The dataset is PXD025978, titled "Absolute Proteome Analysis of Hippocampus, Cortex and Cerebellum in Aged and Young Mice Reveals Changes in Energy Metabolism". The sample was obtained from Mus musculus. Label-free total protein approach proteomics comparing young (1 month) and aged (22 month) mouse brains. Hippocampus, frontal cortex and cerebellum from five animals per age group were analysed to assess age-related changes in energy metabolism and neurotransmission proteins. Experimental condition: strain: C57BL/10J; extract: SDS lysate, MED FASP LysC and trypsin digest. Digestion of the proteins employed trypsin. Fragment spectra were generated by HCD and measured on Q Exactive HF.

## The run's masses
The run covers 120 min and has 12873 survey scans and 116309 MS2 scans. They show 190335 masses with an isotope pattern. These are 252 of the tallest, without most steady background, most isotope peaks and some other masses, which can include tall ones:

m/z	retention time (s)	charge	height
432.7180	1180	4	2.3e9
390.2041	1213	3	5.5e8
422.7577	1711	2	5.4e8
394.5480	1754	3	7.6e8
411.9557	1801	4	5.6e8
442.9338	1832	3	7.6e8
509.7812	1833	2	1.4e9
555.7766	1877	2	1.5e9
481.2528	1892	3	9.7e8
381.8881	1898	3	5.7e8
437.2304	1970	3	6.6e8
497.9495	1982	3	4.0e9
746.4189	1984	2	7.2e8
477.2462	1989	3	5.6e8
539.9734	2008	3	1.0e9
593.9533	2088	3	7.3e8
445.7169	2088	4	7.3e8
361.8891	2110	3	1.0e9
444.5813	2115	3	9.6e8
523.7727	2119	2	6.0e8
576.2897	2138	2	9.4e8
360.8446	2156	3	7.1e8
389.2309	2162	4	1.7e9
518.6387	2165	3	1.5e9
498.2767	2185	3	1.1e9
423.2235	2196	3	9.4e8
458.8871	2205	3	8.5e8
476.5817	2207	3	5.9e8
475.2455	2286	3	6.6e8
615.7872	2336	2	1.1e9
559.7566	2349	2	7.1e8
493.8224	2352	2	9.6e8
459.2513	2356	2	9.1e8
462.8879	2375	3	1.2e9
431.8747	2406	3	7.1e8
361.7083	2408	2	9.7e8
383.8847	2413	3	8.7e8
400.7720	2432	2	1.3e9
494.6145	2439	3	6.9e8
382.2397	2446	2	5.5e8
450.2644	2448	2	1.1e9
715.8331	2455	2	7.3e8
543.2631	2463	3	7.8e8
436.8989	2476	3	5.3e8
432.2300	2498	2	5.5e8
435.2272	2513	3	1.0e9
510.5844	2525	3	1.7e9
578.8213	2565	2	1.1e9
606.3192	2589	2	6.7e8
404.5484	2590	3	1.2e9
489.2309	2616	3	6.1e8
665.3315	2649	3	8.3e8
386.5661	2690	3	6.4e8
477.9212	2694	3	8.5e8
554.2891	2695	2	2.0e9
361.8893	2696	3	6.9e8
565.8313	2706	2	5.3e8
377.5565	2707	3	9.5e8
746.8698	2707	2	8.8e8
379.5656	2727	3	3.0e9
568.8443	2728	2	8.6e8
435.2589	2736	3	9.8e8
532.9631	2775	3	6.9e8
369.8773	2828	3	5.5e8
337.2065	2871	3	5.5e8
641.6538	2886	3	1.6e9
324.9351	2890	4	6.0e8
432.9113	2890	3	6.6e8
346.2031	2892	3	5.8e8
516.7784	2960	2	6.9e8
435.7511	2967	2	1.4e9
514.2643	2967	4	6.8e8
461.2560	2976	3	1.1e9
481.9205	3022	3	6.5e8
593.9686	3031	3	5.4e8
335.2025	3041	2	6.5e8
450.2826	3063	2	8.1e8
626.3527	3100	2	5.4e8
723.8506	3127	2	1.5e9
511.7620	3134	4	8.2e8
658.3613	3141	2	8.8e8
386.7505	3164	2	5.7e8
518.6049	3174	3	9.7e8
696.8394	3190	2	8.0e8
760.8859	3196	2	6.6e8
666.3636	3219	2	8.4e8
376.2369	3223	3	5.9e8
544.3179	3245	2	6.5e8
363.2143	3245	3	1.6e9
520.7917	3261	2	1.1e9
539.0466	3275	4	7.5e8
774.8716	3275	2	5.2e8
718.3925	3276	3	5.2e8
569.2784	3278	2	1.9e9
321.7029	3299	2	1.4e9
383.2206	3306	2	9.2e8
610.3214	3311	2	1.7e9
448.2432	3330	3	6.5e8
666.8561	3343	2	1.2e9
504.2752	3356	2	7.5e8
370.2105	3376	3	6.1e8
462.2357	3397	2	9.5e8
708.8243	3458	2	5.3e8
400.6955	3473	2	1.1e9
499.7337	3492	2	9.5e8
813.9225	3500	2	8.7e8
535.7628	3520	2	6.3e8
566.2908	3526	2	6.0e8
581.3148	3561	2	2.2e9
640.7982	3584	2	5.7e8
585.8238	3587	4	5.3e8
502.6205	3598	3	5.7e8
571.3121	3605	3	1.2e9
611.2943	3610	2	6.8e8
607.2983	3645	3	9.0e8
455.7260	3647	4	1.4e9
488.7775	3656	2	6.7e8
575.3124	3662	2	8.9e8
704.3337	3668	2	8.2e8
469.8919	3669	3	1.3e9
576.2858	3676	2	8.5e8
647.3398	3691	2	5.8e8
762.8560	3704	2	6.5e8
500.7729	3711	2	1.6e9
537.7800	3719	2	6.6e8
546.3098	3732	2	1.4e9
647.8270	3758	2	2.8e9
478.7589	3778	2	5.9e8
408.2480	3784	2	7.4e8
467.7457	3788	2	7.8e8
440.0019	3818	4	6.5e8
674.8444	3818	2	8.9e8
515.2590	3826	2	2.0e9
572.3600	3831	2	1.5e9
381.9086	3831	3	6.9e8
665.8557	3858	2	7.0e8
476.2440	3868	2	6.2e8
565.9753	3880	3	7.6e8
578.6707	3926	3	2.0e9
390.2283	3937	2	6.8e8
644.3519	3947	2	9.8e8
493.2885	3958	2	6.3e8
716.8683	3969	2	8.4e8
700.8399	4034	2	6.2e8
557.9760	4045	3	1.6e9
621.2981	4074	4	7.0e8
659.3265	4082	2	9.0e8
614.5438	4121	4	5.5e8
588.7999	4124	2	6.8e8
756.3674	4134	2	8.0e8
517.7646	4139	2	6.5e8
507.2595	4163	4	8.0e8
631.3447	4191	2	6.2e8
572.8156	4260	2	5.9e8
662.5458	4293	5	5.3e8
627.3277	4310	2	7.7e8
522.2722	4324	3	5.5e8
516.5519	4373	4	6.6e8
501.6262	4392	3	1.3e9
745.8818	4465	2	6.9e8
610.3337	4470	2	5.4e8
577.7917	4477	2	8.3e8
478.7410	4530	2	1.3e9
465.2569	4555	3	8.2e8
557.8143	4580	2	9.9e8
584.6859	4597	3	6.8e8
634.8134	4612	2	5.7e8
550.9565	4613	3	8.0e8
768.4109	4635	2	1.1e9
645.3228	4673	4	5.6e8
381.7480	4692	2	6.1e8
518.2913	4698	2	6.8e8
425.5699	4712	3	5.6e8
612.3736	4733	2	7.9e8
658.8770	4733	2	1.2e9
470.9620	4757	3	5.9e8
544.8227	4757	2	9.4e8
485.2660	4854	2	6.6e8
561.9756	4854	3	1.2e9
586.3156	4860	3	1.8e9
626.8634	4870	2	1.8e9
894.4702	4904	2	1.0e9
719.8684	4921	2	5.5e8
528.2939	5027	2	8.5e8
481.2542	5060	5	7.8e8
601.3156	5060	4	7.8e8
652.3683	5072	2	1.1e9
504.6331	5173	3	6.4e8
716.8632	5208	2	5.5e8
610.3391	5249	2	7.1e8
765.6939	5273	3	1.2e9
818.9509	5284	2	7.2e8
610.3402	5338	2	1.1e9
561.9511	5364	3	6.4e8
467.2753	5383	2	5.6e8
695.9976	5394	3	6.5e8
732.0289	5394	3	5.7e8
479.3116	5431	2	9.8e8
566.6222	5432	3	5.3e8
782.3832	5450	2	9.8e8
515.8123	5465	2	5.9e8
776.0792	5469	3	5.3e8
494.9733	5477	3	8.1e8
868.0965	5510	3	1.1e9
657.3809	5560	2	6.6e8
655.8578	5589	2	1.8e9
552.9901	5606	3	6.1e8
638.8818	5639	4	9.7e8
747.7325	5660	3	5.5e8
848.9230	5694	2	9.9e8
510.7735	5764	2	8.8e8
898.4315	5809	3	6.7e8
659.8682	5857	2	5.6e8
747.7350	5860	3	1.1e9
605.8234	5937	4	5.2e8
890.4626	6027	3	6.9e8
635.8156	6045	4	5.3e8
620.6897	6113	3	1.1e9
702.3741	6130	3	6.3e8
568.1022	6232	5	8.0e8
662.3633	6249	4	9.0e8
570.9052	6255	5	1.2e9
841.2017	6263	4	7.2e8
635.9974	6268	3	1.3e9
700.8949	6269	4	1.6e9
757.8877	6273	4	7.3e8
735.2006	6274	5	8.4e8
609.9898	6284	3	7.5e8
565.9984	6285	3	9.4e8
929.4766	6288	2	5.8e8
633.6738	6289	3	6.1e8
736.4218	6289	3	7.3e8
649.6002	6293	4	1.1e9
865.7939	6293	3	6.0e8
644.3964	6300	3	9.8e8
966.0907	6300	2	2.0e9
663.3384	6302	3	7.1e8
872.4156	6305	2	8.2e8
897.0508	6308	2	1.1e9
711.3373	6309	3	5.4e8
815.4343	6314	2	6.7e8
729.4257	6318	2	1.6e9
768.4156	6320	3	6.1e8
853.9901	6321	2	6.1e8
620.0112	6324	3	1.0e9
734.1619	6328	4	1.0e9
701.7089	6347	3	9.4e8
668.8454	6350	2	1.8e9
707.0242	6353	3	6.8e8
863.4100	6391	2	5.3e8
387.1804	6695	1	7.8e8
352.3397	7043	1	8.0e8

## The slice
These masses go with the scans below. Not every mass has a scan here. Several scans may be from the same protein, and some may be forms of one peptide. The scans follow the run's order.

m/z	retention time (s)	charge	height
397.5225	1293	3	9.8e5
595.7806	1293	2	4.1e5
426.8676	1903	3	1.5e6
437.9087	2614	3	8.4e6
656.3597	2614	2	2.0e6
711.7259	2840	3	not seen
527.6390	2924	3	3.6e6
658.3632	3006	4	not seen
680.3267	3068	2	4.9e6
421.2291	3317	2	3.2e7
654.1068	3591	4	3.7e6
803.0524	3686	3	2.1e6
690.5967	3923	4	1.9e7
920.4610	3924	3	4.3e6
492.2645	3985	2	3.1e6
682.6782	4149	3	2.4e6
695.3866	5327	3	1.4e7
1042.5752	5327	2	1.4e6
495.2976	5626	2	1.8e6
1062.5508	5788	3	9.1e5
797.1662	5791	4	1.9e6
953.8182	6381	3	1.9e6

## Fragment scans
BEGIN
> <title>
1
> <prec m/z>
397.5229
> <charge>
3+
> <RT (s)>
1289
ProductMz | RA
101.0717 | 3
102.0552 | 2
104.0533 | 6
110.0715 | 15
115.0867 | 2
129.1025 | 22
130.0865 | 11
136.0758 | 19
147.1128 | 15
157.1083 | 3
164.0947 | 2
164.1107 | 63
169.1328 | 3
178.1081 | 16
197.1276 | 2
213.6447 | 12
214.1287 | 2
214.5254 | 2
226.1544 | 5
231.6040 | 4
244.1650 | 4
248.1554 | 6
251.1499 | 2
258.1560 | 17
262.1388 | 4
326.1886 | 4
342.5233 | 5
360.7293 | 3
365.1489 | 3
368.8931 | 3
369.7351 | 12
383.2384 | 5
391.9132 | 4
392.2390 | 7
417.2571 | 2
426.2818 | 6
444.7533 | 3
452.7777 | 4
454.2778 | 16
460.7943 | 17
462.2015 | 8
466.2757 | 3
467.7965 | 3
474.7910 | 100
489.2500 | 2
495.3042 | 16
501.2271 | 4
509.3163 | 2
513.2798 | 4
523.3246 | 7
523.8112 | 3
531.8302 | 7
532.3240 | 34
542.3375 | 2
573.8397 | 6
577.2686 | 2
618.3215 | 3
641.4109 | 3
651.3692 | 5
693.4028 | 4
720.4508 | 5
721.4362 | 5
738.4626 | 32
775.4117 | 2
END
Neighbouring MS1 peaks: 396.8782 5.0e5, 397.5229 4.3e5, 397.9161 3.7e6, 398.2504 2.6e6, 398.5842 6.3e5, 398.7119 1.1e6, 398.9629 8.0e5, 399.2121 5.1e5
Proposed sequence: KPPYDQPCDK [fairly high]
Source protein: MAGUK p55 subfamily member 3 (Mpp3, O88910)
Peak assignments: y1 at 147.1128 | y2 at 262.1388 | y3 at 365.1489 | y4 at 462.2015 | y4²⁺ at 231.6040 | b2 at 226.1544 | y1-H2O at 129.1025 | y1-NH3 at 130.0865 | imm Q at 101.0717 | imm Y at 136.0758

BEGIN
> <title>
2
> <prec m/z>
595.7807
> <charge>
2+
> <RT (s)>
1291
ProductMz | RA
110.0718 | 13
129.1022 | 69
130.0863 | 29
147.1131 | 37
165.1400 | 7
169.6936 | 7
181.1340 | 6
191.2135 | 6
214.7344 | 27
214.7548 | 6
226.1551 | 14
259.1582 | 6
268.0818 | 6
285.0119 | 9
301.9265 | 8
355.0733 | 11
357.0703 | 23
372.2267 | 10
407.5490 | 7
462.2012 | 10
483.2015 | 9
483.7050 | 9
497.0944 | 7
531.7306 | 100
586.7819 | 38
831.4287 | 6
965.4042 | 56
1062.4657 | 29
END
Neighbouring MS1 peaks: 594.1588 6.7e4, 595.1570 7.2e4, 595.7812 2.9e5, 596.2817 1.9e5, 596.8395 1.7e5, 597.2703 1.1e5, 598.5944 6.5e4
Same neutral mass as scan 1, in a different charge state and at about the same time. Shared peaks include that scan's b2, y1 and y4.
Proposed sequence: KPPYDQPCDK [fairly high]
Source protein: MAGUK p55 subfamily member 3 (Mpp3, O88910)
Peak assignments: y1 at 147.1131 | y4 at 462.2012 | y8 at 965.4042 | y8²⁺ at 483.2015 | y9 at 1062.4657 | y9²⁺ at 531.7306 | b2 at 226.1551 | y1-H2O at 129.1022 | y1-NH3 at 130.0863 | y8²⁺ M+1 at 483.7050

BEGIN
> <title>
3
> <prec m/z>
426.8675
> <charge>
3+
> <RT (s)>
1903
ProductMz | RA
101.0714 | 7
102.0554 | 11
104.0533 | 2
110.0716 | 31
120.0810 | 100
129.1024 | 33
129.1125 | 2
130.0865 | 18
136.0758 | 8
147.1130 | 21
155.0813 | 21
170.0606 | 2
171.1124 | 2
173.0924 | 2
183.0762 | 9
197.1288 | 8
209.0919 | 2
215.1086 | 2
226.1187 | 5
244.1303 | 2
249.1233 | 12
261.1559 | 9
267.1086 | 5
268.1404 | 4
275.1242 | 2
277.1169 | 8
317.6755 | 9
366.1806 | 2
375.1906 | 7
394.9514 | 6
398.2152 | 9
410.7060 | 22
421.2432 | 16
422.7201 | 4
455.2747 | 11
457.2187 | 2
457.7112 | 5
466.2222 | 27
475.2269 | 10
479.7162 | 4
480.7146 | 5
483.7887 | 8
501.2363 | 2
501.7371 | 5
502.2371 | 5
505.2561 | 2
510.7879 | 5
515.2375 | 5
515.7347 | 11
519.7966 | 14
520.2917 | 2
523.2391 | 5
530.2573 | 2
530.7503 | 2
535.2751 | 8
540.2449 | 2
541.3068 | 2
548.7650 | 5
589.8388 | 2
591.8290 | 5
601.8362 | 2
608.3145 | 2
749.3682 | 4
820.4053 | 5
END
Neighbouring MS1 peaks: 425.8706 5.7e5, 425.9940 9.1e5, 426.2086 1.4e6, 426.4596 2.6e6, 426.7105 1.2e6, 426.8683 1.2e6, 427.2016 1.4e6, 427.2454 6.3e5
Proposed sequence: (-17.03)-QAFEADVHHNK [high]
Source protein: MAGUK p55 subfamily member 3 (Mpp3, O88910)
Peak assignments: y1 at 147.1130 | y2 at 261.1559 | y3 at 398.2152 | y4 at 535.2751 | y4²⁺ at 268.1404 | y5²⁺ at 317.6755 | y6 at 749.3682 | y6²⁺ at 375.1906 | y7 at 820.4053 | y7²⁺ at 410.7060 | y8²⁺ at 475.2269 | y9²⁺ at 548.7650 | b2 at 183.0762 | y1-H2O at 129.1024 | y1-NH3 at 130.0865 | y2-NH3 at 244.1303 | y6-H2O²⁺ at 366.1806 | y8-H2O²⁺ at 466.2222 | y9-NH3²⁺ at 540.2449 | a2 at 155.0813 | internal-FE-CO at 249.1233 | internal-HH at 275.1242 | internal-FE at 277.1169 | imm Q at 101.0714 | imm E at 102.0554 | imm H at 110.0716 | imm F at 120.0810

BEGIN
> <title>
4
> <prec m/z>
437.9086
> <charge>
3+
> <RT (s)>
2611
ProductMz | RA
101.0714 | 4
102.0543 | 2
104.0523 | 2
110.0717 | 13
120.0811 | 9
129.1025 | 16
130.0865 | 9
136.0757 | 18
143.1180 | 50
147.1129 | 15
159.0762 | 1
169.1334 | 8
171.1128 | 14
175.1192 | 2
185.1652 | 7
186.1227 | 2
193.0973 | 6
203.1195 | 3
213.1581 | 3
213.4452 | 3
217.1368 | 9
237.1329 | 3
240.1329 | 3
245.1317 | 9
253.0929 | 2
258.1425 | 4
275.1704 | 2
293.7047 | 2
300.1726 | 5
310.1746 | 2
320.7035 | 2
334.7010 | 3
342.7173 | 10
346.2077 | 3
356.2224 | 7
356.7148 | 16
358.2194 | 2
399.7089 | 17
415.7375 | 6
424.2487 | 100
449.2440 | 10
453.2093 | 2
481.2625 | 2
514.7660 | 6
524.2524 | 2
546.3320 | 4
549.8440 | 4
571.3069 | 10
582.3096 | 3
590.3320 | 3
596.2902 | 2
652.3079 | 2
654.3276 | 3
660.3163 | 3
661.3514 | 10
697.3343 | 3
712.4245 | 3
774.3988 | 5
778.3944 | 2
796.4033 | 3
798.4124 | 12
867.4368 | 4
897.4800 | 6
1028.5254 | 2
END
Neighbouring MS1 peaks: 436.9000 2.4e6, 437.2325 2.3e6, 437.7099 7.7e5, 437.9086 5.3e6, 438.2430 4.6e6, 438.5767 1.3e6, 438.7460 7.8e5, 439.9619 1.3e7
Proposed sequence: AVLMVHDTVAQK [high]
Source protein: MAGUK p55 subfamily member 3 (Mpp3, O88910)
Peak assignments: y1 at 147.1129 | y2 at 275.1704 | y3 at 346.2077 | y6 at 661.3514 | y7 at 798.4124 | y7²⁺ at 399.7089 | y8 at 897.4800 | y8²⁺ at 449.2440 | y9 at 1028.5254 | y9²⁺ at 514.7660 | y10²⁺ at 571.3069 | b2 at 171.1128 | b8 at 867.4368 | y1-H2O at 129.1025 | y1-NH3 at 130.0865 | y2-NH3 at 258.1425 | a2 at 143.1180 | internal-VHDT at 453.2093 | internal-LMVH at 481.2625 | imm Q at 101.0714 | imm M at 104.0523 | imm H at 110.0717

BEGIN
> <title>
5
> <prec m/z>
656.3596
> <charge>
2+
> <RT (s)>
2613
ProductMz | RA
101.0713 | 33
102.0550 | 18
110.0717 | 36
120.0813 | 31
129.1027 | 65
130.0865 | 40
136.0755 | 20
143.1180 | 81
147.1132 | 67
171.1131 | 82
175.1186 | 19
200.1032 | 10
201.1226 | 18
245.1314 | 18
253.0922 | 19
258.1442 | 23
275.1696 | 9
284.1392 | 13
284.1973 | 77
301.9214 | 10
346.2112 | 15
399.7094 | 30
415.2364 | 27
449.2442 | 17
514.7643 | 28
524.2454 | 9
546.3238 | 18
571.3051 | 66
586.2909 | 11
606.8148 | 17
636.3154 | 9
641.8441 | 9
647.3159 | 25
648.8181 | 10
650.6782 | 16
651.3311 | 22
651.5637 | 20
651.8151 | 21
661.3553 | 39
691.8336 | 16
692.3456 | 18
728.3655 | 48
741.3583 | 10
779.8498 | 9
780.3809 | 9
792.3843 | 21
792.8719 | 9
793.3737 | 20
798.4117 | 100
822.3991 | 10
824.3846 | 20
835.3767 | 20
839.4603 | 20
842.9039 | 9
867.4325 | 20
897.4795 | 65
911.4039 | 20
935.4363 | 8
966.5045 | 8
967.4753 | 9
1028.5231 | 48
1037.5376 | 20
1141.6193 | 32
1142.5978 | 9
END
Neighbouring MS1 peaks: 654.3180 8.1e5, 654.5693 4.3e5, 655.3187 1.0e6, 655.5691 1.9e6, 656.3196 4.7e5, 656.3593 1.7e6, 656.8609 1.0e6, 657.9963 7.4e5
Same neutral mass as scan 4, in a different charge state and at about the same time. The peaks in common include scan 4's y6, y7, y7²⁺, y8, y8²⁺, y9, y9²⁺ and y10²⁺.
Proposed sequence: AVLMVHDTVAQK [high]
Source protein: MAGUK p55 subfamily member 3 (Mpp3, O88910)
Peak assignments: y1 at 147.1132 | y2 at 275.1696 | y3 at 346.2112 | y5 at 546.3238 | y6 at 661.3553 | y7 at 798.4117 | y7²⁺ at 399.7094 | y8 at 897.4795 | y8²⁺ at 449.2442 | y9 at 1028.5231 | y9²⁺ at 514.7643 | y10 at 1141.6193 | y10²⁺ at 571.3051 | b2 at 171.1131 | b3 at 284.1973 | b4 at 415.2364 | b8 at 867.4325 | b9 at 966.5045 | b10 at 1037.5376 | y1-H2O at 129.1027 | y1-NH3 at 130.0865 | y2-NH3 at 258.1442 | a2 at 143.1180 | internal-AQ at 200.1032 | internal-TV at 201.1226 | internal-LM at 245.1314 | internal-HD at 253.0922 | imm Q at 101.0713 | imm H at 110.0717

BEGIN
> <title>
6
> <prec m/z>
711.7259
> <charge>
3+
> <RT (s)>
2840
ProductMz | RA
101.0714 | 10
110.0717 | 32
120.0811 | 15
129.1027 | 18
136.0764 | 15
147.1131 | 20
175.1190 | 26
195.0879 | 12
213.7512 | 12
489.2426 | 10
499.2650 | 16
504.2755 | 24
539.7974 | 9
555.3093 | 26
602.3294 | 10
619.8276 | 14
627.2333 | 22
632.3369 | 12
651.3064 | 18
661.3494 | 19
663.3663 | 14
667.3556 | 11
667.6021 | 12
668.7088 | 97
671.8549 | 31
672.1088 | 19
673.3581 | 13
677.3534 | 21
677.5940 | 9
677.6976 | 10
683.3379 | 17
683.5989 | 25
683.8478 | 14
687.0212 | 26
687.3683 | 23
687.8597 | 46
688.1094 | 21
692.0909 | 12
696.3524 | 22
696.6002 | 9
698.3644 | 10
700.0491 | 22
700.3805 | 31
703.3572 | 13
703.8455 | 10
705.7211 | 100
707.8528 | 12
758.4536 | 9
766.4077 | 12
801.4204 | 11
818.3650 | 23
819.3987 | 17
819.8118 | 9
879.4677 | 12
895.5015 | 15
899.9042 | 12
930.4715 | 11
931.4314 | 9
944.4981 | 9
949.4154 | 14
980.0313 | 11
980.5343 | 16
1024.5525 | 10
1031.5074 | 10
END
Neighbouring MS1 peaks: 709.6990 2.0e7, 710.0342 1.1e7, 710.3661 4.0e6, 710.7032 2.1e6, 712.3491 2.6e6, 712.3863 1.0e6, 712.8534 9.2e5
Proposed sequence: EPLGATIRRDEHSGAVVVAR [medium]
Source protein: MAGUK p55 subfamily member 3 (Mpp3, O88910), if the peptide is right
Peak assignments: y1 at 175.1190 | y8 at 758.4536 | y9 at 895.5015 | y10 at 1024.5525 | y19³⁺ at 668.7088 | b10²⁺ at 555.3093 | b11²⁺ at 619.8276 | b18²⁺ at 944.4981 | b19²⁺ at 980.0313 | y10-NH3²⁺ at 504.2755 | parent-H2O³⁺ at 705.7211 | imm H at 110.0717 | b19²⁺ M+1 at 980.5343

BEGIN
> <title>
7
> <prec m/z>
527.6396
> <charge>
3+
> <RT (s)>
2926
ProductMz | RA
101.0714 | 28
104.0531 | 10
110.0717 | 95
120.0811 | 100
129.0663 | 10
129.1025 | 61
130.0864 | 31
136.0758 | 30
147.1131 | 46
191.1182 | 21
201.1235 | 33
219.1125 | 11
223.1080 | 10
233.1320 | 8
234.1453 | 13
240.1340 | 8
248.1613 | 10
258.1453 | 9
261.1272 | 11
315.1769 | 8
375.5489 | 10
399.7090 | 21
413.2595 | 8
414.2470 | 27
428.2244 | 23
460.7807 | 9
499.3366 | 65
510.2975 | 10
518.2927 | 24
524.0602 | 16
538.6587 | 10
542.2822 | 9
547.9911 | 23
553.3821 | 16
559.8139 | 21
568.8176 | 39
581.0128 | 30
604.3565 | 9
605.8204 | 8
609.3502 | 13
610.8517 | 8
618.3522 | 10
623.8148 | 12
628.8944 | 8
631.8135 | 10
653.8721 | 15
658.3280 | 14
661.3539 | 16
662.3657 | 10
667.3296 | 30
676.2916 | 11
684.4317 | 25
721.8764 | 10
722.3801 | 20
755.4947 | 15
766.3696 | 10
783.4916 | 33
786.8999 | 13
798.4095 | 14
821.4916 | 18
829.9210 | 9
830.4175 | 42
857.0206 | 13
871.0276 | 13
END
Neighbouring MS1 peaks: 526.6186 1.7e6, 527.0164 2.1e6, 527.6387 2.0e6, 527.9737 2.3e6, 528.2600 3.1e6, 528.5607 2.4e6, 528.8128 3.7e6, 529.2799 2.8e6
Compared with scan 5, this peptide measures about 269.19 Da heavier. The peaks in common include that scan's y1, y6, y7 and y7²⁺. Moved by the same mass: scan 5's b3 to 553.3821 (b5 here), b4 to 684.4317 (b6 here).
Proposed sequence: LRAVLMVHDTVAQK [high]
Source protein: MAGUK p55 subfamily member 3 (Mpp3, O88910)
Peak assignments: y1 at 147.1131 | y6 at 661.3539 | y7 at 798.4095 | y7²⁺ at 399.7090 | b5 at 553.3821 | b6 at 684.4317 | b7 at 783.4916 | b8²⁺ at 460.7807 | b9²⁺ at 518.2927 | b10²⁺ at 568.8176 | b11²⁺ at 618.3522 | b12²⁺ at 653.8721 | y1-H2O at 129.1025 | y1-NH3 at 130.0864 | y2-NH3 at 258.1453 | b10-H2O²⁺ at 559.8139 | b11-H2O²⁺ at 609.3502 | a7 at 755.4947 | imm Q at 101.0714 | imm M at 104.0531 | imm H at 110.0717

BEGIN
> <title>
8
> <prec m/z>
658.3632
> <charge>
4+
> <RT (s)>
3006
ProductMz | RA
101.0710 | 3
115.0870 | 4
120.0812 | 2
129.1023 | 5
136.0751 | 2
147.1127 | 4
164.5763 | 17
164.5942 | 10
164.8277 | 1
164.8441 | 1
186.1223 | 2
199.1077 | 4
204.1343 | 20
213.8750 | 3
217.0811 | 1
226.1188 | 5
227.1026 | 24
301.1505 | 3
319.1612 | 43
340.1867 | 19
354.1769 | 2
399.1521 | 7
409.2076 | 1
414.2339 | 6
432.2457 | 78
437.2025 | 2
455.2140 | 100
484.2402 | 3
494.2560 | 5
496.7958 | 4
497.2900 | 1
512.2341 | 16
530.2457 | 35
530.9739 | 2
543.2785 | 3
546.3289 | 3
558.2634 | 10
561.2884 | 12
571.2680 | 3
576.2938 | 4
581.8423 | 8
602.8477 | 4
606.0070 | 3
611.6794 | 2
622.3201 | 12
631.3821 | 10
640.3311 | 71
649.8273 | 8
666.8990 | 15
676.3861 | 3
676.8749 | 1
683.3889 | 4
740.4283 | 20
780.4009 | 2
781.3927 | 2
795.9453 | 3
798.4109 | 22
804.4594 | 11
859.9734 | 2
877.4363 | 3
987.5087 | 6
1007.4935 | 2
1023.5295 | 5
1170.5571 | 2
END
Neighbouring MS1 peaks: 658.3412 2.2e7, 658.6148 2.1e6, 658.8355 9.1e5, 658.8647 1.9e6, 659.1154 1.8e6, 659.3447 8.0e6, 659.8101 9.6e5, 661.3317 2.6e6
Proposed sequence: QRVVAEDPQQFAVAVPHTTRPRK [high]
Source protein: MAGUK p55 subfamily member 3 (Mpp3, O88910)
Peak assignments: y1 at 147.1127 | y8²⁺ at 496.7958 | y9²⁺ at 546.3289 | y10²⁺ at 581.8423 | y11²⁺ at 631.3821 | y12²⁺ at 666.8990 | y13²⁺ at 740.4283 | y14²⁺ at 804.4594 | y16³⁺ at 611.6794 | b6 at 683.3889 | b7 at 798.4109 | b9 at 1023.5295 | b10²⁺ at 576.2938 | b11²⁺ at 649.8273 | b18²⁺ at 987.5087 | y1-H2O at 129.1023 | y14-NH3²⁺ at 795.9453 | y15-NH3²⁺ at 859.9734 | b7-H2O at 780.4009 | b7-NH3 at 781.3927 | b8-H2O at 877.4363 | a1 at 101.0710 | internal-PQQ at 354.1769 | imm F at 120.0812

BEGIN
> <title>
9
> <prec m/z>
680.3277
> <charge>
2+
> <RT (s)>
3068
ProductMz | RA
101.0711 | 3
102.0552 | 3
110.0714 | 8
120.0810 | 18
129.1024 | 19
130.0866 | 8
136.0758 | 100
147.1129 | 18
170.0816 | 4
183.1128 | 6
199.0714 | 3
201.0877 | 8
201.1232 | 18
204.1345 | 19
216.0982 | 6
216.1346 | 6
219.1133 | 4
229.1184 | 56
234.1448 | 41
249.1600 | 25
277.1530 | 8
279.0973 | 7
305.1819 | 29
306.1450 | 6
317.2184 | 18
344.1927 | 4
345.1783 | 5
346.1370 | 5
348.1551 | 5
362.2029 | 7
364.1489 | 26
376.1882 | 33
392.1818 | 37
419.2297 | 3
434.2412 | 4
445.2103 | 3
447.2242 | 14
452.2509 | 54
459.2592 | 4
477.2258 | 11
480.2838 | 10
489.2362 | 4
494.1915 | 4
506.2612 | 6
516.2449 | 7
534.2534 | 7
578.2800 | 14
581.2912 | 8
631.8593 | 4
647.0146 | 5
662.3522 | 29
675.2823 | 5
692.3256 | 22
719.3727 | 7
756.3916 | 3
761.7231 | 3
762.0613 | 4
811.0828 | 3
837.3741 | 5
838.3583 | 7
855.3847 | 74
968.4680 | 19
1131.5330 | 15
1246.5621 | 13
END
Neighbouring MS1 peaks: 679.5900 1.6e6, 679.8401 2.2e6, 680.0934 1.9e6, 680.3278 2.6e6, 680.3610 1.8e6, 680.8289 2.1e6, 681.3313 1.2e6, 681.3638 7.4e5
Proposed sequence: IDYIYNTDQSK [high]
Source protein: Adhesion G protein-coupled receptor L3 (Adgrl3, Q80TS3)
Peak assignments: y1 at 147.1129 | y2 at 234.1448 | y3 at 362.2029 | y4 at 477.2258 | y5 at 578.2800 | y6 at 692.3256 | y7 at 855.3847 | y8 at 968.4680 | y9 at 1131.5330 | y10 at 1246.5621 | b2 at 229.1184 | b3 at 392.1818 | y1-H2O at 129.1024 | y1-NH3 at 130.0866 | y2-H2O at 216.1346 | y3-H2O at 344.1927 | y3-NH3 at 345.1783 | y7-H2O at 837.3741 | y7-NH3 at 838.3583 | a2 at 201.1232 | internal-NT at 216.0982 | internal-YI-CO at 249.1600 | internal-YI at 277.1530 | internal-DY at 279.0973 | internal-YNTD at 494.1915 | imm Q at 101.0711 | imm Y at 136.0758

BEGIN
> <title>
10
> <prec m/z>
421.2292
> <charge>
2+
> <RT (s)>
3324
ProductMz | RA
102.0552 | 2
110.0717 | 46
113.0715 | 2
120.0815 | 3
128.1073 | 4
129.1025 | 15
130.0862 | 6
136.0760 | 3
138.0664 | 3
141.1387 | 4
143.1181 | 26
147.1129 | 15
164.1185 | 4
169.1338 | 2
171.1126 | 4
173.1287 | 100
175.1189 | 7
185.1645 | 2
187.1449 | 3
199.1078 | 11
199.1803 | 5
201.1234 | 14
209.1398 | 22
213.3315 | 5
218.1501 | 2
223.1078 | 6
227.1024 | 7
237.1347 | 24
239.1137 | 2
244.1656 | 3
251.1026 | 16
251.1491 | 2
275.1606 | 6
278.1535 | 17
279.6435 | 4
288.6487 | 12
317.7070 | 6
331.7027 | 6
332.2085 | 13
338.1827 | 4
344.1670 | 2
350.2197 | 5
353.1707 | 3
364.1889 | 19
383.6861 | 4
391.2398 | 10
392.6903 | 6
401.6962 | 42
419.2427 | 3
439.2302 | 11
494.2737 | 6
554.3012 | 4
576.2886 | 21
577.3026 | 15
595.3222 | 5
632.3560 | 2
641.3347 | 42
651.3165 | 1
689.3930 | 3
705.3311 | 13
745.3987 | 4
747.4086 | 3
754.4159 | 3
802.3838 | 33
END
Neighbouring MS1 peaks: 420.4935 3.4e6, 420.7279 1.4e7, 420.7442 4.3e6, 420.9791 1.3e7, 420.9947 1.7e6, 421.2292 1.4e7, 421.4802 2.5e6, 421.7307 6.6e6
Proposed sequence: SLSYLMK [high]
Source protein: MAGUK p55 subfamily member 3 (Mpp3, O88910)
Peak assignments: y1 at 147.1129 | y2 at 278.1535 | y3 at 391.2398 | y4 at 554.3012 | y5 at 641.3347 | y6 at 754.4159 | b2 at 201.1234 | y1-H2O at 129.1025 | y1-NH3 at 130.0862 | a2 at 173.1287 | internal-LSY at 364.1889 | imm Y at 136.0760

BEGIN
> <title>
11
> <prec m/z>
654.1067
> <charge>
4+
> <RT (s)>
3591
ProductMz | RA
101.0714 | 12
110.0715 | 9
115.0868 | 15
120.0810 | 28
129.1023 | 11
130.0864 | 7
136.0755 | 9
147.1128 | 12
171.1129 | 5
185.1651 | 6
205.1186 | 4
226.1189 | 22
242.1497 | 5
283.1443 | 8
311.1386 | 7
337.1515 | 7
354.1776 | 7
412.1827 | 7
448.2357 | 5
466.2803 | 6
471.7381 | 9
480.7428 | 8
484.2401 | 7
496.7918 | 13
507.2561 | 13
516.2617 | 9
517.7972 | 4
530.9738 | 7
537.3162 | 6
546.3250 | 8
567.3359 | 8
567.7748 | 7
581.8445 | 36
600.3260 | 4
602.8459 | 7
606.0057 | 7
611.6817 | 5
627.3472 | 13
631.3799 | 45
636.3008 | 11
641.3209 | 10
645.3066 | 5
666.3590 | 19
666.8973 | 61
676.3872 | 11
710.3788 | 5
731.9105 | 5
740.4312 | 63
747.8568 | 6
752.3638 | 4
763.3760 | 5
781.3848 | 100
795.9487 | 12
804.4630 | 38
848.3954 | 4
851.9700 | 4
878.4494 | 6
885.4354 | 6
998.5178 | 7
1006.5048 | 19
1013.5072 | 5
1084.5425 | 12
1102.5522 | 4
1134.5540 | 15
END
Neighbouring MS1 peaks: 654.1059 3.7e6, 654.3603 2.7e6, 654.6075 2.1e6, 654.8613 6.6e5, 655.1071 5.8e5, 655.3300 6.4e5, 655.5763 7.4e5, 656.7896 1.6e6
Compared with scan 8, the neutral mass is about 17.03 Da lighter. Shared peaks include scan 8's y8²⁺, y9²⁺, y10²⁺, y11²⁺, y12²⁺, y13²⁺, y14²⁺ and y16³⁺. Shifted by that mass, divided by the ion's charge: scan 8's b6 to 666.3590, b7 to 781.3848, b9 to 1006.5048, b11²⁺ to 641.3209.
Proposed sequence: (-17.03)-QRVVAEDPQQFAVAVPHTTRPRK [high]
Source protein: MAGUK p55 subfamily member 3 (Mpp3, O88910)
Peak assignments: y1 at 147.1128 | y8²⁺ at 496.7918 | y9²⁺ at 546.3250 | y10²⁺ at 581.8445 | y11²⁺ at 631.3799 | y12²⁺ at 666.8973 | y13²⁺ at 740.4312 | y14²⁺ at 804.4630 | y16³⁺ at 611.6817 | b4 at 466.2803 | b5 at 537.3162 | b6 at 666.3590 | b7 at 781.3848 | b9 at 1006.5048 | b10 at 1134.5540 | b11²⁺ at 641.3209 | y1-H2O at 129.1023 | y1-NH3 at 130.0864 | y14-NH3²⁺ at 795.9487 | b7-H2O at 763.3760 | internal-VA at 171.1129 | internal-PQ at 226.1189 | internal-AVA at 242.1497 | internal-PQQ at 354.1776 | imm Q at 101.0714 | imm H at 110.0715 | imm F at 120.0810

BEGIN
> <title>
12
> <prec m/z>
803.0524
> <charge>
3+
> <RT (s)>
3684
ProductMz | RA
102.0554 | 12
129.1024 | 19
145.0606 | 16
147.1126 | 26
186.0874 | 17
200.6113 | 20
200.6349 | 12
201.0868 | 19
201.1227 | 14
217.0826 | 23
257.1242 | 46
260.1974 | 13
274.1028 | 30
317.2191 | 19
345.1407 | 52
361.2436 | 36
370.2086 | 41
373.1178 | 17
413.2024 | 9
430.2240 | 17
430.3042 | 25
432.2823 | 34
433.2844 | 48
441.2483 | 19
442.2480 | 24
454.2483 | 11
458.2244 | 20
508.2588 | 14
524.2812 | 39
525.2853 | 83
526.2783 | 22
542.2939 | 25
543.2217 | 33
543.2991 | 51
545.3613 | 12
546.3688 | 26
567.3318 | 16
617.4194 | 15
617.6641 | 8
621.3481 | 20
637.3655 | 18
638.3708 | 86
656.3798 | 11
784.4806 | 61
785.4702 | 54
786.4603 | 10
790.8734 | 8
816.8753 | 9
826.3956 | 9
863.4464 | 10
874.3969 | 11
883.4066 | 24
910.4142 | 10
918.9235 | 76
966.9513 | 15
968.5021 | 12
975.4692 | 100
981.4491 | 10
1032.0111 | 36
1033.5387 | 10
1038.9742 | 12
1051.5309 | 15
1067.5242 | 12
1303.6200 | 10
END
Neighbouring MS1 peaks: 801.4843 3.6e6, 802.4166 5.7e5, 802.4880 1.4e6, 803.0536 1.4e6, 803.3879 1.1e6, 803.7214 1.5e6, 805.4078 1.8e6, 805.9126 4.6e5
Proposed sequence: SGEAIIANANYHDTSPYRWGGK [high]
Source protein: Adhesion G protein-coupled receptor L3 (Adgrl3, Q80TS3)
Peak assignments: y1 at 147.1126 | y7 at 863.4464 | y9 at 1051.5309 | y11 at 1303.6200 | y13²⁺ at 790.8734 | y15²⁺ at 883.4066 | y16²⁺ at 918.9235 | y17²⁺ at 975.4692 | y18²⁺ at 1032.0111 | y19²⁺ at 1067.5242 | b2 at 145.0606 | b3 at 274.1028 | b4 at 345.1407 | b5 at 458.2244 | y1-H2O at 129.1024 | y15-H2O²⁺ at 874.3969 | y16-NH3²⁺ at 910.4142 | y17-NH3²⁺ at 966.9513 | internal-ANA at 257.1242 | internal-IANA at 370.2086 | imm E at 102.0554

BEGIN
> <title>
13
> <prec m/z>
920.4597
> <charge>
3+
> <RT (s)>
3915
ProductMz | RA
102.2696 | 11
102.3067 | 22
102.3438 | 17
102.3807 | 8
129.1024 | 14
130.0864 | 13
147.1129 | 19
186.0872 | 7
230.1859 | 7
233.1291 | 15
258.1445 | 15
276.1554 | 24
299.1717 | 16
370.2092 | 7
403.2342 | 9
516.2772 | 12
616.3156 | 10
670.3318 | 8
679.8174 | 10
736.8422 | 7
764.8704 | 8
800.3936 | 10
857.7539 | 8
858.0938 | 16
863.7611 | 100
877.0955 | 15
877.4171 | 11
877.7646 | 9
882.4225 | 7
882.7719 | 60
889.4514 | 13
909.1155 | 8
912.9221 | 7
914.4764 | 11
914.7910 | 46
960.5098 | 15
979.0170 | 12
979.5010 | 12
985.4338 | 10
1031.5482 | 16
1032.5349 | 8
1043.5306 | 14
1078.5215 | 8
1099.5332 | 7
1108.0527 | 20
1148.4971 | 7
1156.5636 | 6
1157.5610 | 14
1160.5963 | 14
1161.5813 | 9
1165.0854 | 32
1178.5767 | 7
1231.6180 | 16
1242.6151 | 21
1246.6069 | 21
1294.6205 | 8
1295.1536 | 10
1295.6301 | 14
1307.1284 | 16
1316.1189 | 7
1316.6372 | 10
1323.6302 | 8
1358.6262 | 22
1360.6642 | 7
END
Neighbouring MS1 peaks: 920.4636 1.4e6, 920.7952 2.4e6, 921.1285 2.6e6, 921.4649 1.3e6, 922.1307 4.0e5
Proposed sequence: LGPYNEELRAQQEAEAAQRLSEEK [high]
Source protein: Tubulin-folding cofactor B (Tbcb, Q9D1E6)
Peak assignments: y1 at 147.1129 | y2 at 276.1554 | y8 at 960.5098 | y9 at 1031.5482 | y9²⁺ at 516.2772 | y10 at 1160.5963 | y11 at 1231.6180 | y11²⁺ at 616.3156 | y12 at 1360.6642 | y17²⁺ at 979.0170 | y18²⁺ at 1043.5306 | y19²⁺ at 1108.0527 | y20²⁺ at 1165.0854 | y21²⁺ at 1246.6069 | y22²⁺ at 1295.1536 | y22³⁺ at 863.7611 | y23²⁺ at 1323.6302 | b13²⁺ at 764.8704 | b14²⁺ at 800.3936 | b22²⁺ at 1242.6151 | b23²⁺ at 1307.1284 | y1-H2O at 129.1024 | y1-NH3 at 130.0864 | y2-H2O at 258.1445 | y19-NH3²⁺ at 1099.5332 | y20-NH3²⁺ at 1156.5636 | parent-NH3³⁺ at 914.7910

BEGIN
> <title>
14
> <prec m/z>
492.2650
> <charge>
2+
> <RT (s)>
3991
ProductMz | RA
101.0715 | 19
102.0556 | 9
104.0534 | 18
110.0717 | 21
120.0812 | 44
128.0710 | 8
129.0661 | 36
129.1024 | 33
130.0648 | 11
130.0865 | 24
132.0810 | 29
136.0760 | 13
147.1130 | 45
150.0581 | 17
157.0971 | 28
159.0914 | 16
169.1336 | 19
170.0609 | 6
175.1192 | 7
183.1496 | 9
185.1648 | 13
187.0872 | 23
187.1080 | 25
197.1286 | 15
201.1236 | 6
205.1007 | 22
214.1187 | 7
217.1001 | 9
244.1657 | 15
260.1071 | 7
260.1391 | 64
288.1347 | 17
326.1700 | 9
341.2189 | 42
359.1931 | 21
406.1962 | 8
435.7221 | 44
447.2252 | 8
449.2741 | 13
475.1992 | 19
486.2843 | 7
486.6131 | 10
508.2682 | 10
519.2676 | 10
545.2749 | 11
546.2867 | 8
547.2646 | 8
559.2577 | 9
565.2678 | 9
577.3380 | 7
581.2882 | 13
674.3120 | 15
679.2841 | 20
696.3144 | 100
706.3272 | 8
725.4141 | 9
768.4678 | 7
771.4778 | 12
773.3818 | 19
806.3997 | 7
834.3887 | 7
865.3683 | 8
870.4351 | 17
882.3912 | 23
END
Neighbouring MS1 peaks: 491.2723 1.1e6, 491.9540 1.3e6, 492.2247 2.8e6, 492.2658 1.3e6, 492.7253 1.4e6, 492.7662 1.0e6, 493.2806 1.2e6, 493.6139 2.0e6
Proposed sequence: LPVEWPDK [high]
Source protein: Prostaglandin reductase 1 (Ptgr1, Q4FJY5)
Peak assignments: y1 at 147.1130 | y3 at 359.1931 | y4 at 545.2749 | y5 at 674.3120 | y6 at 773.3818 | y7 at 870.4351 | y7²⁺ at 435.7221 | y1-H2O at 129.1024 | y1-NH3 at 130.0865 | a2 at 183.1496 | imm E at 102.0556 | imm W at 159.0914

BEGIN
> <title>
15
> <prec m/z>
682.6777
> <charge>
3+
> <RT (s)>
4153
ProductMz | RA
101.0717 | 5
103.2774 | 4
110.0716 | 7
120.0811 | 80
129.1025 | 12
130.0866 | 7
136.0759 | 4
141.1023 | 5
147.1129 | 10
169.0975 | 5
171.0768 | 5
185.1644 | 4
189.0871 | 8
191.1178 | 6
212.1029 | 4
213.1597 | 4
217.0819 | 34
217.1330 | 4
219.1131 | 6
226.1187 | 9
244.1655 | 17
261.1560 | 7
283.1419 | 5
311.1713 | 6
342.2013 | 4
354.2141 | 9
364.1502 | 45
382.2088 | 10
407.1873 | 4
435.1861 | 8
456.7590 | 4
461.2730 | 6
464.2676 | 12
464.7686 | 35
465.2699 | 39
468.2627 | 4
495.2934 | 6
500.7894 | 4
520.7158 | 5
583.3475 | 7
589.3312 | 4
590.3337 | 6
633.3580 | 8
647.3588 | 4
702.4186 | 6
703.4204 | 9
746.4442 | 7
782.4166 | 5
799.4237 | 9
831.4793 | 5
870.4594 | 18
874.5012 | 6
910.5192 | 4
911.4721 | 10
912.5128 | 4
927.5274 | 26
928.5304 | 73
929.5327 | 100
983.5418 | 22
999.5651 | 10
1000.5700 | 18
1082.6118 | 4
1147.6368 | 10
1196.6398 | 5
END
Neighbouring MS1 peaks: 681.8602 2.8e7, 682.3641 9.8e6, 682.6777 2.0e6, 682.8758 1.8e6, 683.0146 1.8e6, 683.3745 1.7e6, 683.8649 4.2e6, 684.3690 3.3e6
Proposed sequence: FPENMGHGSTIQLSANTLK with an M+1 precursor [low]
Source protein: Adhesion G protein-coupled receptor L3 (Adgrl3, Q80TS3), if the peptide is right
Peak assignments: y1 at 147.1129 | y6 at 633.3580 | y7 at 746.4442 | y8 at 874.5012 | y1-H2O at 129.1025 | y1-NH3 at 130.0866 | b10-H2O²⁺ at 520.7158 | a2 at 217.1330 | imm Q at 101.0717 | imm H at 110.0716 | imm F at 120.0811

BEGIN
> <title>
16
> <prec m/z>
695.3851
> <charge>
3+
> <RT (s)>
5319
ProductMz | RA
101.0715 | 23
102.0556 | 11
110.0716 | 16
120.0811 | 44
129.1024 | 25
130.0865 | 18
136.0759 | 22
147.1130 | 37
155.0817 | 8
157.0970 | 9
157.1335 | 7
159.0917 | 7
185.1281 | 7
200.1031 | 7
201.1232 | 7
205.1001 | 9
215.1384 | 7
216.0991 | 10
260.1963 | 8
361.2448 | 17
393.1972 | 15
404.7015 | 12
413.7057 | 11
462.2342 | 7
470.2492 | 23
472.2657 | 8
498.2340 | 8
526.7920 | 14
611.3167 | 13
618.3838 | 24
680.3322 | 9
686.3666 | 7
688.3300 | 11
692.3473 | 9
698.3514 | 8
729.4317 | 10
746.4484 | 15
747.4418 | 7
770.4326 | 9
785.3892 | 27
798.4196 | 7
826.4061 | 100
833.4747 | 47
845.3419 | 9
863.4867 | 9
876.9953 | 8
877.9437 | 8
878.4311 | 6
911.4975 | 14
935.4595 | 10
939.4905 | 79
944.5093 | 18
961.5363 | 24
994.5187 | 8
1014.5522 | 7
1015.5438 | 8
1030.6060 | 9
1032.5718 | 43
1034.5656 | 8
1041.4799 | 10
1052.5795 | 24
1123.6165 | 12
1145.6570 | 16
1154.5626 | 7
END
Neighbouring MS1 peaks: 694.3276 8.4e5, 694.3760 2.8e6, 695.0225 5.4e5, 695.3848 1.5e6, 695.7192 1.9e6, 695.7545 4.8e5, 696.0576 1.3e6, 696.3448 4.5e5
Proposed sequence: RPDEISQILAQSQGSITLK [high]
Source protein: MAGUK p55 subfamily member 3 (Mpp3, O88910)
Peak assignments: y1 at 147.1130 | y2 at 260.1963 | y3 at 361.2448 | y6 at 618.3838 | y7 at 746.4484 | y8 at 833.4747 | y9 at 961.5363 | y10 at 1032.5718 | y11 at 1145.6570 | b4 at 498.2340 | b5 at 611.3167 | b6 at 698.3514 | b7 at 826.4061 | b7²⁺ at 413.7057 | b8 at 939.4905 | b8²⁺ at 470.2492 | b9 at 1052.5795 | b9²⁺ at 526.7920 | b10 at 1123.6165 | y1-H2O at 129.1024 | y1-NH3 at 130.0865 | y9-NH3 at 944.5093 | y9-H2O²⁺ at 472.2657 | y10-H2O at 1014.5522 | y10-NH3 at 1015.5438 | b6-H2O at 680.3322 | b7-H2O²⁺ at 404.7015 | b9-H2O at 1034.5656 | a8 at 911.4975 | internal-LA-CO at 157.1335 | internal-LA at 185.1281 | internal-AQ at 200.1031 | internal-IS at 201.1232 | internal-IT at 215.1384 | internal-SQ at 216.0991 | imm Q at 101.0715 | imm E at 102.0556

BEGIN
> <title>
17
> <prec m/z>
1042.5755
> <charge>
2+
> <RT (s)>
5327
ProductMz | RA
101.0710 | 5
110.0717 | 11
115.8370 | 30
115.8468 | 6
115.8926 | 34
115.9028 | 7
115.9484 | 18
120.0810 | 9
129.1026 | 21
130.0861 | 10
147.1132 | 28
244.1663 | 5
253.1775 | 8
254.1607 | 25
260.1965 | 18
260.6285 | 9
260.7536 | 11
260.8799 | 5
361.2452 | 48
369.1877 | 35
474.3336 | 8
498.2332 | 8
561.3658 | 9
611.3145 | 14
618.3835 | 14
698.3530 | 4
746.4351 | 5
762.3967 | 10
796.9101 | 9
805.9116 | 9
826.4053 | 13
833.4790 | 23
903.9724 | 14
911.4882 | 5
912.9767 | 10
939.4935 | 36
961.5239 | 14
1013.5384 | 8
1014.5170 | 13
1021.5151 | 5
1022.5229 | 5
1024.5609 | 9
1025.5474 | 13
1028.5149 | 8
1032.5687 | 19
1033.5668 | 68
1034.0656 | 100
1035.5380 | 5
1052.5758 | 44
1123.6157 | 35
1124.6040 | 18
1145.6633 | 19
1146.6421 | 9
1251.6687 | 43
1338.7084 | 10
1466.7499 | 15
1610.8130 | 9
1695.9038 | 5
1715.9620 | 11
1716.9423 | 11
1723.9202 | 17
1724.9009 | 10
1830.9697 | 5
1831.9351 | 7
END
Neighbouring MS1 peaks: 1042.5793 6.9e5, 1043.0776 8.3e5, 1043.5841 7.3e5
The same neutral mass as scan 16, at another charge and at about the same time. The peaks in common include scan 16's y2, y3, y6, y7, y8, y9, y10 and y11.
Proposed sequence: RPDEISQILAQSQGSITLK [high]
Source protein: MAGUK p55 subfamily member 3 (Mpp3, O88910)
Peak assignments: y1 at 147.1132 | y2 at 260.1965 | y3 at 361.2452 | y4 at 474.3336 | y5 at 561.3658 | y6 at 618.3835 | y7 at 746.4351 | y8 at 833.4790 | y9 at 961.5239 | y10 at 1032.5687 | y11 at 1145.6633 | y16 at 1715.9620 | y17 at 1830.9697 | b2 at 254.1607 | b3 at 369.1877 | b4 at 498.2332 | b5 at 611.3145 | b6 at 698.3530 | b7 at 826.4053 | b8 at 939.4935 | b9 at 1052.5758 | b10 at 1123.6157 | b11 at 1251.6687 | b12 at 1338.7084 | b13 at 1466.7499 | b14²⁺ at 762.3967 | b15 at 1610.8130 | b15²⁺ at 805.9116 | b16 at 1723.9202 | b17²⁺ at 912.9767 | y1-H2O at 129.1026 | y1-NH3 at 130.0861 | b9-NH3 at 1035.5380 | b15-H2O²⁺ at 796.9101 | b17-H2O²⁺ at 903.9724 | a16 at 1695.9038 | parent-H2O²⁺ at 1033.5668 | parent-NH3²⁺ at 1034.0656 | imm Q at 101.0710

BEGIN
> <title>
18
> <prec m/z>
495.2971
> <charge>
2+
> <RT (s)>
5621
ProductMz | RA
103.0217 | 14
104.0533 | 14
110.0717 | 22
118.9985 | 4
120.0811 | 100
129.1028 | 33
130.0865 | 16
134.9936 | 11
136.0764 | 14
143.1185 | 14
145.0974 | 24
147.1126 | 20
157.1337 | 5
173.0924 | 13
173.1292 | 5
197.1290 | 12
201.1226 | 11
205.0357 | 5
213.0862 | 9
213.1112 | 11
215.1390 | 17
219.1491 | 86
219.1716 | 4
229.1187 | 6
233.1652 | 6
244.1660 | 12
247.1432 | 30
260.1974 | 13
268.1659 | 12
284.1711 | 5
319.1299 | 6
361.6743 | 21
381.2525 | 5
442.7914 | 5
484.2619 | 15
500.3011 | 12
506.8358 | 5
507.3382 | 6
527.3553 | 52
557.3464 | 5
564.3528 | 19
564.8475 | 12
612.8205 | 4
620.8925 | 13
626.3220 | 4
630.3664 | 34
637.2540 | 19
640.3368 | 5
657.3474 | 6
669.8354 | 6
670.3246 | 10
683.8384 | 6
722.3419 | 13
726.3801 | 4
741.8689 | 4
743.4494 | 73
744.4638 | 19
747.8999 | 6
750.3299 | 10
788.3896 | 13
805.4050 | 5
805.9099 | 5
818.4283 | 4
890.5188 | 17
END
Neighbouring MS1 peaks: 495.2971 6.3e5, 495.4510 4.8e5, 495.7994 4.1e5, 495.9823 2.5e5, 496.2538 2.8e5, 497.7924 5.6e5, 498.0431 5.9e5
Proposed sequence: VFLCPGLLK [high]
Source protein: Adhesion G protein-coupled receptor L3 (Adgrl3, Q80TS3)
Peak assignments: y1 at 147.1126 | y2 at 260.1974 | y5 at 527.3553 | y6 at 630.3664 | y7 at 743.4494 | y8 at 890.5188 | b2 at 247.1432 | y1-H2O at 129.1028 | y1-NH3 at 130.0865 | a2 at 219.1491 | internal-PGL at 268.1659 | internal-PGLL at 381.2525 | imm F at 120.0811

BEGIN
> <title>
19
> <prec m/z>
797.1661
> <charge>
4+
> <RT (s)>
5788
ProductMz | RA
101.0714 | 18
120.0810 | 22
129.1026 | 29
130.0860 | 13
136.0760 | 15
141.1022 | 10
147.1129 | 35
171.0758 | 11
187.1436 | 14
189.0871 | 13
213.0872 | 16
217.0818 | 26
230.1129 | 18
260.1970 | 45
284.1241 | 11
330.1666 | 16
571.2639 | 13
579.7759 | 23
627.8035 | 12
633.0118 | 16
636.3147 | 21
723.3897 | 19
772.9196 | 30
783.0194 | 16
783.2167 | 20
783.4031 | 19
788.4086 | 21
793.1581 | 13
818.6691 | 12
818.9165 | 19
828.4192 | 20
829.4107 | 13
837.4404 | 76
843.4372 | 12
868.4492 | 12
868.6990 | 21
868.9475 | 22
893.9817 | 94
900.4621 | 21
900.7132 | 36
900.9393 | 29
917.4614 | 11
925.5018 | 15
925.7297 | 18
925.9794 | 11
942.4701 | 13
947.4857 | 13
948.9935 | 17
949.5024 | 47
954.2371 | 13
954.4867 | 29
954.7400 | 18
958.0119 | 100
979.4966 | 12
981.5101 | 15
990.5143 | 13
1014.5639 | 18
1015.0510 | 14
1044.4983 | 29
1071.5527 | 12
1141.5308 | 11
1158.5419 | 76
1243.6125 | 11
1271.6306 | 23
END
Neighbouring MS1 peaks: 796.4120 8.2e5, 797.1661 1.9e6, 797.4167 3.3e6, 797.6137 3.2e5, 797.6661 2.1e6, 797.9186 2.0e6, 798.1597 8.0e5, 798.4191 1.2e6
Proposed sequence: TDIVRENTDNIQLEVARLSTEGNLEDLK [high]
Source protein: Adhesion G protein-coupled receptor L3 (Adgrl3, Q80TS3)
Peak assignments: y1 at 147.1129 | y2 at 260.1970 | y7 at 788.4086 | y8 at 917.4614 | y13²⁺ at 723.3897 | y14²⁺ at 772.9196 | y15²⁺ at 837.4404 | y16²⁺ at 893.9817 | y17²⁺ at 958.0119 | y18²⁺ at 1014.5639 | y26³⁺ at 990.5143 | b2 at 217.0818 | b3 at 330.1666 | b7 at 828.4192 | b9 at 1044.4983 | b10 at 1158.5419 | b10²⁺ at 579.7759 | b11 at 1271.6306 | b11²⁺ at 636.3147 | y1-H2O at 129.1026 | y1-NH3 at 130.0860 | y17-H2O²⁺ at 948.9935 | y17-NH3²⁺ at 949.5024 | b10-NH3²⁺ at 571.2639 | b11-NH3²⁺ at 627.8035 | a2 at 189.0871 | imm Q at 101.0714

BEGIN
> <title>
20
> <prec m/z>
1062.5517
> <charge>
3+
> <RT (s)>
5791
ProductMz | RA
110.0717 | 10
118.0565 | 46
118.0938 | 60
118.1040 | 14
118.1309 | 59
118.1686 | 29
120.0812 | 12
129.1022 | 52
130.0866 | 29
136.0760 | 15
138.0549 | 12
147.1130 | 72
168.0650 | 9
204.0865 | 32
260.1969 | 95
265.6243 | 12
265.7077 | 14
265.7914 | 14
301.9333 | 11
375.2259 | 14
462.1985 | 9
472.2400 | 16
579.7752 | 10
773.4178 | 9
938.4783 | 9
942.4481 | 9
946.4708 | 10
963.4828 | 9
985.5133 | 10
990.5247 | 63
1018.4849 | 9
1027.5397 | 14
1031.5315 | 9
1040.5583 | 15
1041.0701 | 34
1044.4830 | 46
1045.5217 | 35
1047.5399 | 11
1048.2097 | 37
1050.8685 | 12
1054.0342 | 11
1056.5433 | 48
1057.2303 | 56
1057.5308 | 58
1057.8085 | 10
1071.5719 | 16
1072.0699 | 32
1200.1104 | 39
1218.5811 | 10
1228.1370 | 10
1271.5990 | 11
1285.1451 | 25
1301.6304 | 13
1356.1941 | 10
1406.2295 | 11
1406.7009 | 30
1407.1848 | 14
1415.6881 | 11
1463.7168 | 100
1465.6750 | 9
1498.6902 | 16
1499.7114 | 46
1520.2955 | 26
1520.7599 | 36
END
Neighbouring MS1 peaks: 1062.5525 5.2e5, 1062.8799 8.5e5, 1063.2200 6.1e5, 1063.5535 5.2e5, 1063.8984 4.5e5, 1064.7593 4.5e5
Same neutral mass as scan 19, at another charge and at about the same time. Recurring here: that scan's b9, b10²⁺, y1, y2 and y26³⁺.
Proposed sequence: TDIVRENTDNIQLEVARLSTEGNLEDLK [fairly high]
Source protein: Adhesion G protein-coupled receptor L3 (Adgrl3, Q80TS3)
Peak assignments: y1 at 147.1130 | y2 at 260.1969 | y3 at 375.2259 | y9 at 1018.4849 | y19²⁺ at 1071.5719 | y26³⁺ at 990.5247 | b9 at 1044.4830 | b10²⁺ at 579.7752 | b11 at 1271.5990 | b18²⁺ at 1041.0701 | b22²⁺ at 1228.1370 | b23²⁺ at 1285.1451 | b25²⁺ at 1406.2295 | b26²⁺ at 1463.7168 | y1-H2O at 129.1022 | y1-NH3 at 130.0866 | parent-H2O³⁺ at 1056.5433 | y19²⁺ M+1 at 1072.0699

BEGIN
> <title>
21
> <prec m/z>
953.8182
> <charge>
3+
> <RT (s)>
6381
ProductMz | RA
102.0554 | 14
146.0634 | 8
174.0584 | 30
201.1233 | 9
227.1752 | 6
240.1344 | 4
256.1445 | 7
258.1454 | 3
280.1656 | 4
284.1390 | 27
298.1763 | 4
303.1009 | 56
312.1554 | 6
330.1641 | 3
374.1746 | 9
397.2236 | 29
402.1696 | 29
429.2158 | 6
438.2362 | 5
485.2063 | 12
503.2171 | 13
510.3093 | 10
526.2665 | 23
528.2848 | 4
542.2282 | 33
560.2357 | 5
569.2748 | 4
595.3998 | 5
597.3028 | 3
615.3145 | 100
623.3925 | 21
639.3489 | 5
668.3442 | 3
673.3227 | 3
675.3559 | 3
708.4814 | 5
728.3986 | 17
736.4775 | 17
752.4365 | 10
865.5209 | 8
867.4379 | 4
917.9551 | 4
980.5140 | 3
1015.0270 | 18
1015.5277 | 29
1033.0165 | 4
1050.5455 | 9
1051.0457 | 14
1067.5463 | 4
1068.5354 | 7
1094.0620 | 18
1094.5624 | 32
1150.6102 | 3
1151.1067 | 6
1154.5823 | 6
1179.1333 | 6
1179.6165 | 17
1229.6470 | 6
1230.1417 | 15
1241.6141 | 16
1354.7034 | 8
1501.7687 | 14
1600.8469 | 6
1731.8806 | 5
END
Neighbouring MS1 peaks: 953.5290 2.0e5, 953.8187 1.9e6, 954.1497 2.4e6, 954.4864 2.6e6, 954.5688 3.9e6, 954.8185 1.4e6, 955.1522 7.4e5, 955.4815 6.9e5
Proposed sequence: (+42.01)-MEVTGISAPTVMVFISSSLNSFRSEK [high]
Source protein: Tubulin-folding cofactor B (Tbcb, Q9D1E6)
Peak assignments: y7 at 867.4379 | y8 at 980.5140 | y9 at 1067.5463 | y10 at 1154.5823 | y11 at 1241.6141 | y12 at 1354.7034 | y13 at 1501.7687 | y14 at 1600.8469 | y15 at 1731.8806 | y18²⁺ at 1015.0270 | y19²⁺ at 1050.5455 | y20²⁺ at 1094.0620 | y21²⁺ at 1150.6102 | y23²⁺ at 1229.6470 | b1 at 174.0584 | b2 at 303.1009 | b3 at 402.1696 | b4 at 503.2171 | b5 at 560.2357 | b6 at 673.3227 | y2-H2O at 258.1454 | y10-NH3²⁺ at 569.2748 | b4-H2O at 485.2063 | b5-H2O at 542.2282 | a1 at 146.0634 | a3 at 374.1746 | internal-VT at 201.1233 | internal-PTV-H2O at 280.1656 | internal-PTV at 298.1763 | internal-EVT-H2O at 312.1554 | internal-EVT at 330.1641 | internal-PTVM at 429.2158 | internal-PTVMV at 528.2848 | internal-PTVMVF at 675.3559 | imm E at 102.0554 | y18²⁺ M+1 at 1015.5277 | y19²⁺ M+1 at 1051.0457 | y20²⁺ M+1 at 1094.5624 | y21²⁺ M+1 at 1151.1067 | y23²⁺ M+1 at 1230.1417

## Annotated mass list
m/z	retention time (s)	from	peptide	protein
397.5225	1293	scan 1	KPPYDQPCDK	Mpp3
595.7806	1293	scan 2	KPPYDQPCDK	Mpp3
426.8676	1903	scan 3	(-17.03)-QAFEADVHHNK	Mpp3
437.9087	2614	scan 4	AVLMVHDTVAQK	Mpp3
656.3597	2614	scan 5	AVLMVHDTVAQK	Mpp3
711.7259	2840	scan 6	EPLGATIRRDEHSGAVVVAR (uncertain)	Mpp3, if the peptide is right
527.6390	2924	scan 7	LRAVLMVHDTVAQK	Mpp3
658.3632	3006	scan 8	QRVVAEDPQQFAVAVPHTTRPRK	Mpp3
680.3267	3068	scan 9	IDYIYNTDQSK	Adgrl3
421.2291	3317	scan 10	SLSYLMK	Mpp3
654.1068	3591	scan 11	(-17.03)-QRVVAEDPQQFAVAVPHTTRPRK	Mpp3
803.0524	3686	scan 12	SGEAIIANANYHDTSPYRWGGK	Adgrl3
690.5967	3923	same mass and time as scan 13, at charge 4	LGPYNEELRAQQEAEAAQRLSEEK	Tbcb
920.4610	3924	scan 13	LGPYNEELRAQQEAEAAQRLSEEK	Tbcb
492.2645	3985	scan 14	LPVEWPDK	Ptgr1
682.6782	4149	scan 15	FPENMGHGSTIQLSANTLK with an M+1 precursor (uncertain)	Adgrl3, if the peptide is right
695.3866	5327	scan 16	RPDEISQILAQSQGSITLK	Mpp3
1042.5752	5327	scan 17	RPDEISQILAQSQGSITLK	Mpp3
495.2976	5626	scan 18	VFLCPGLLK	Adgrl3
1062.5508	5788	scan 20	TDIVRENTDNIQLEVARLSTEGNLEDLK	Adgrl3
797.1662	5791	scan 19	TDIVRENTDNIQLEVARLSTEGNLEDLK	Adgrl3
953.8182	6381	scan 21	(+42.01)-MEVTGISAPTVMVFISSSLNSFRSEK	Tbcb

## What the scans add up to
- Scans 1, 2, 3, 4, 5, 7, 8, 10, 11, 16 and 17: 7 peptides of MAGUK p55 subfamily member 3 (Mpp3, O88910). These scans cover residues 42-48, 100-113, 195-213, 313-322, 403-425 and 440-450 of its 568 residues. Scan 6 may belong here too.
- Scans 9, 12, 18, 19 and 20: 4 peptides of Adhesion G protein-coupled receptor L3 (Adgrl3, Q80TS3). These scans cover residues 200-208, 307-328, 407-417 and 755-782 of its 1537 residues. Scan 15 may belong here too.
- Scans 13 and 21: 2 peptides of Tubulin-folding cofactor B (Tbcb, Q9D1E6). These scans cover residues 1-26 and 130-153 of its 244 residues.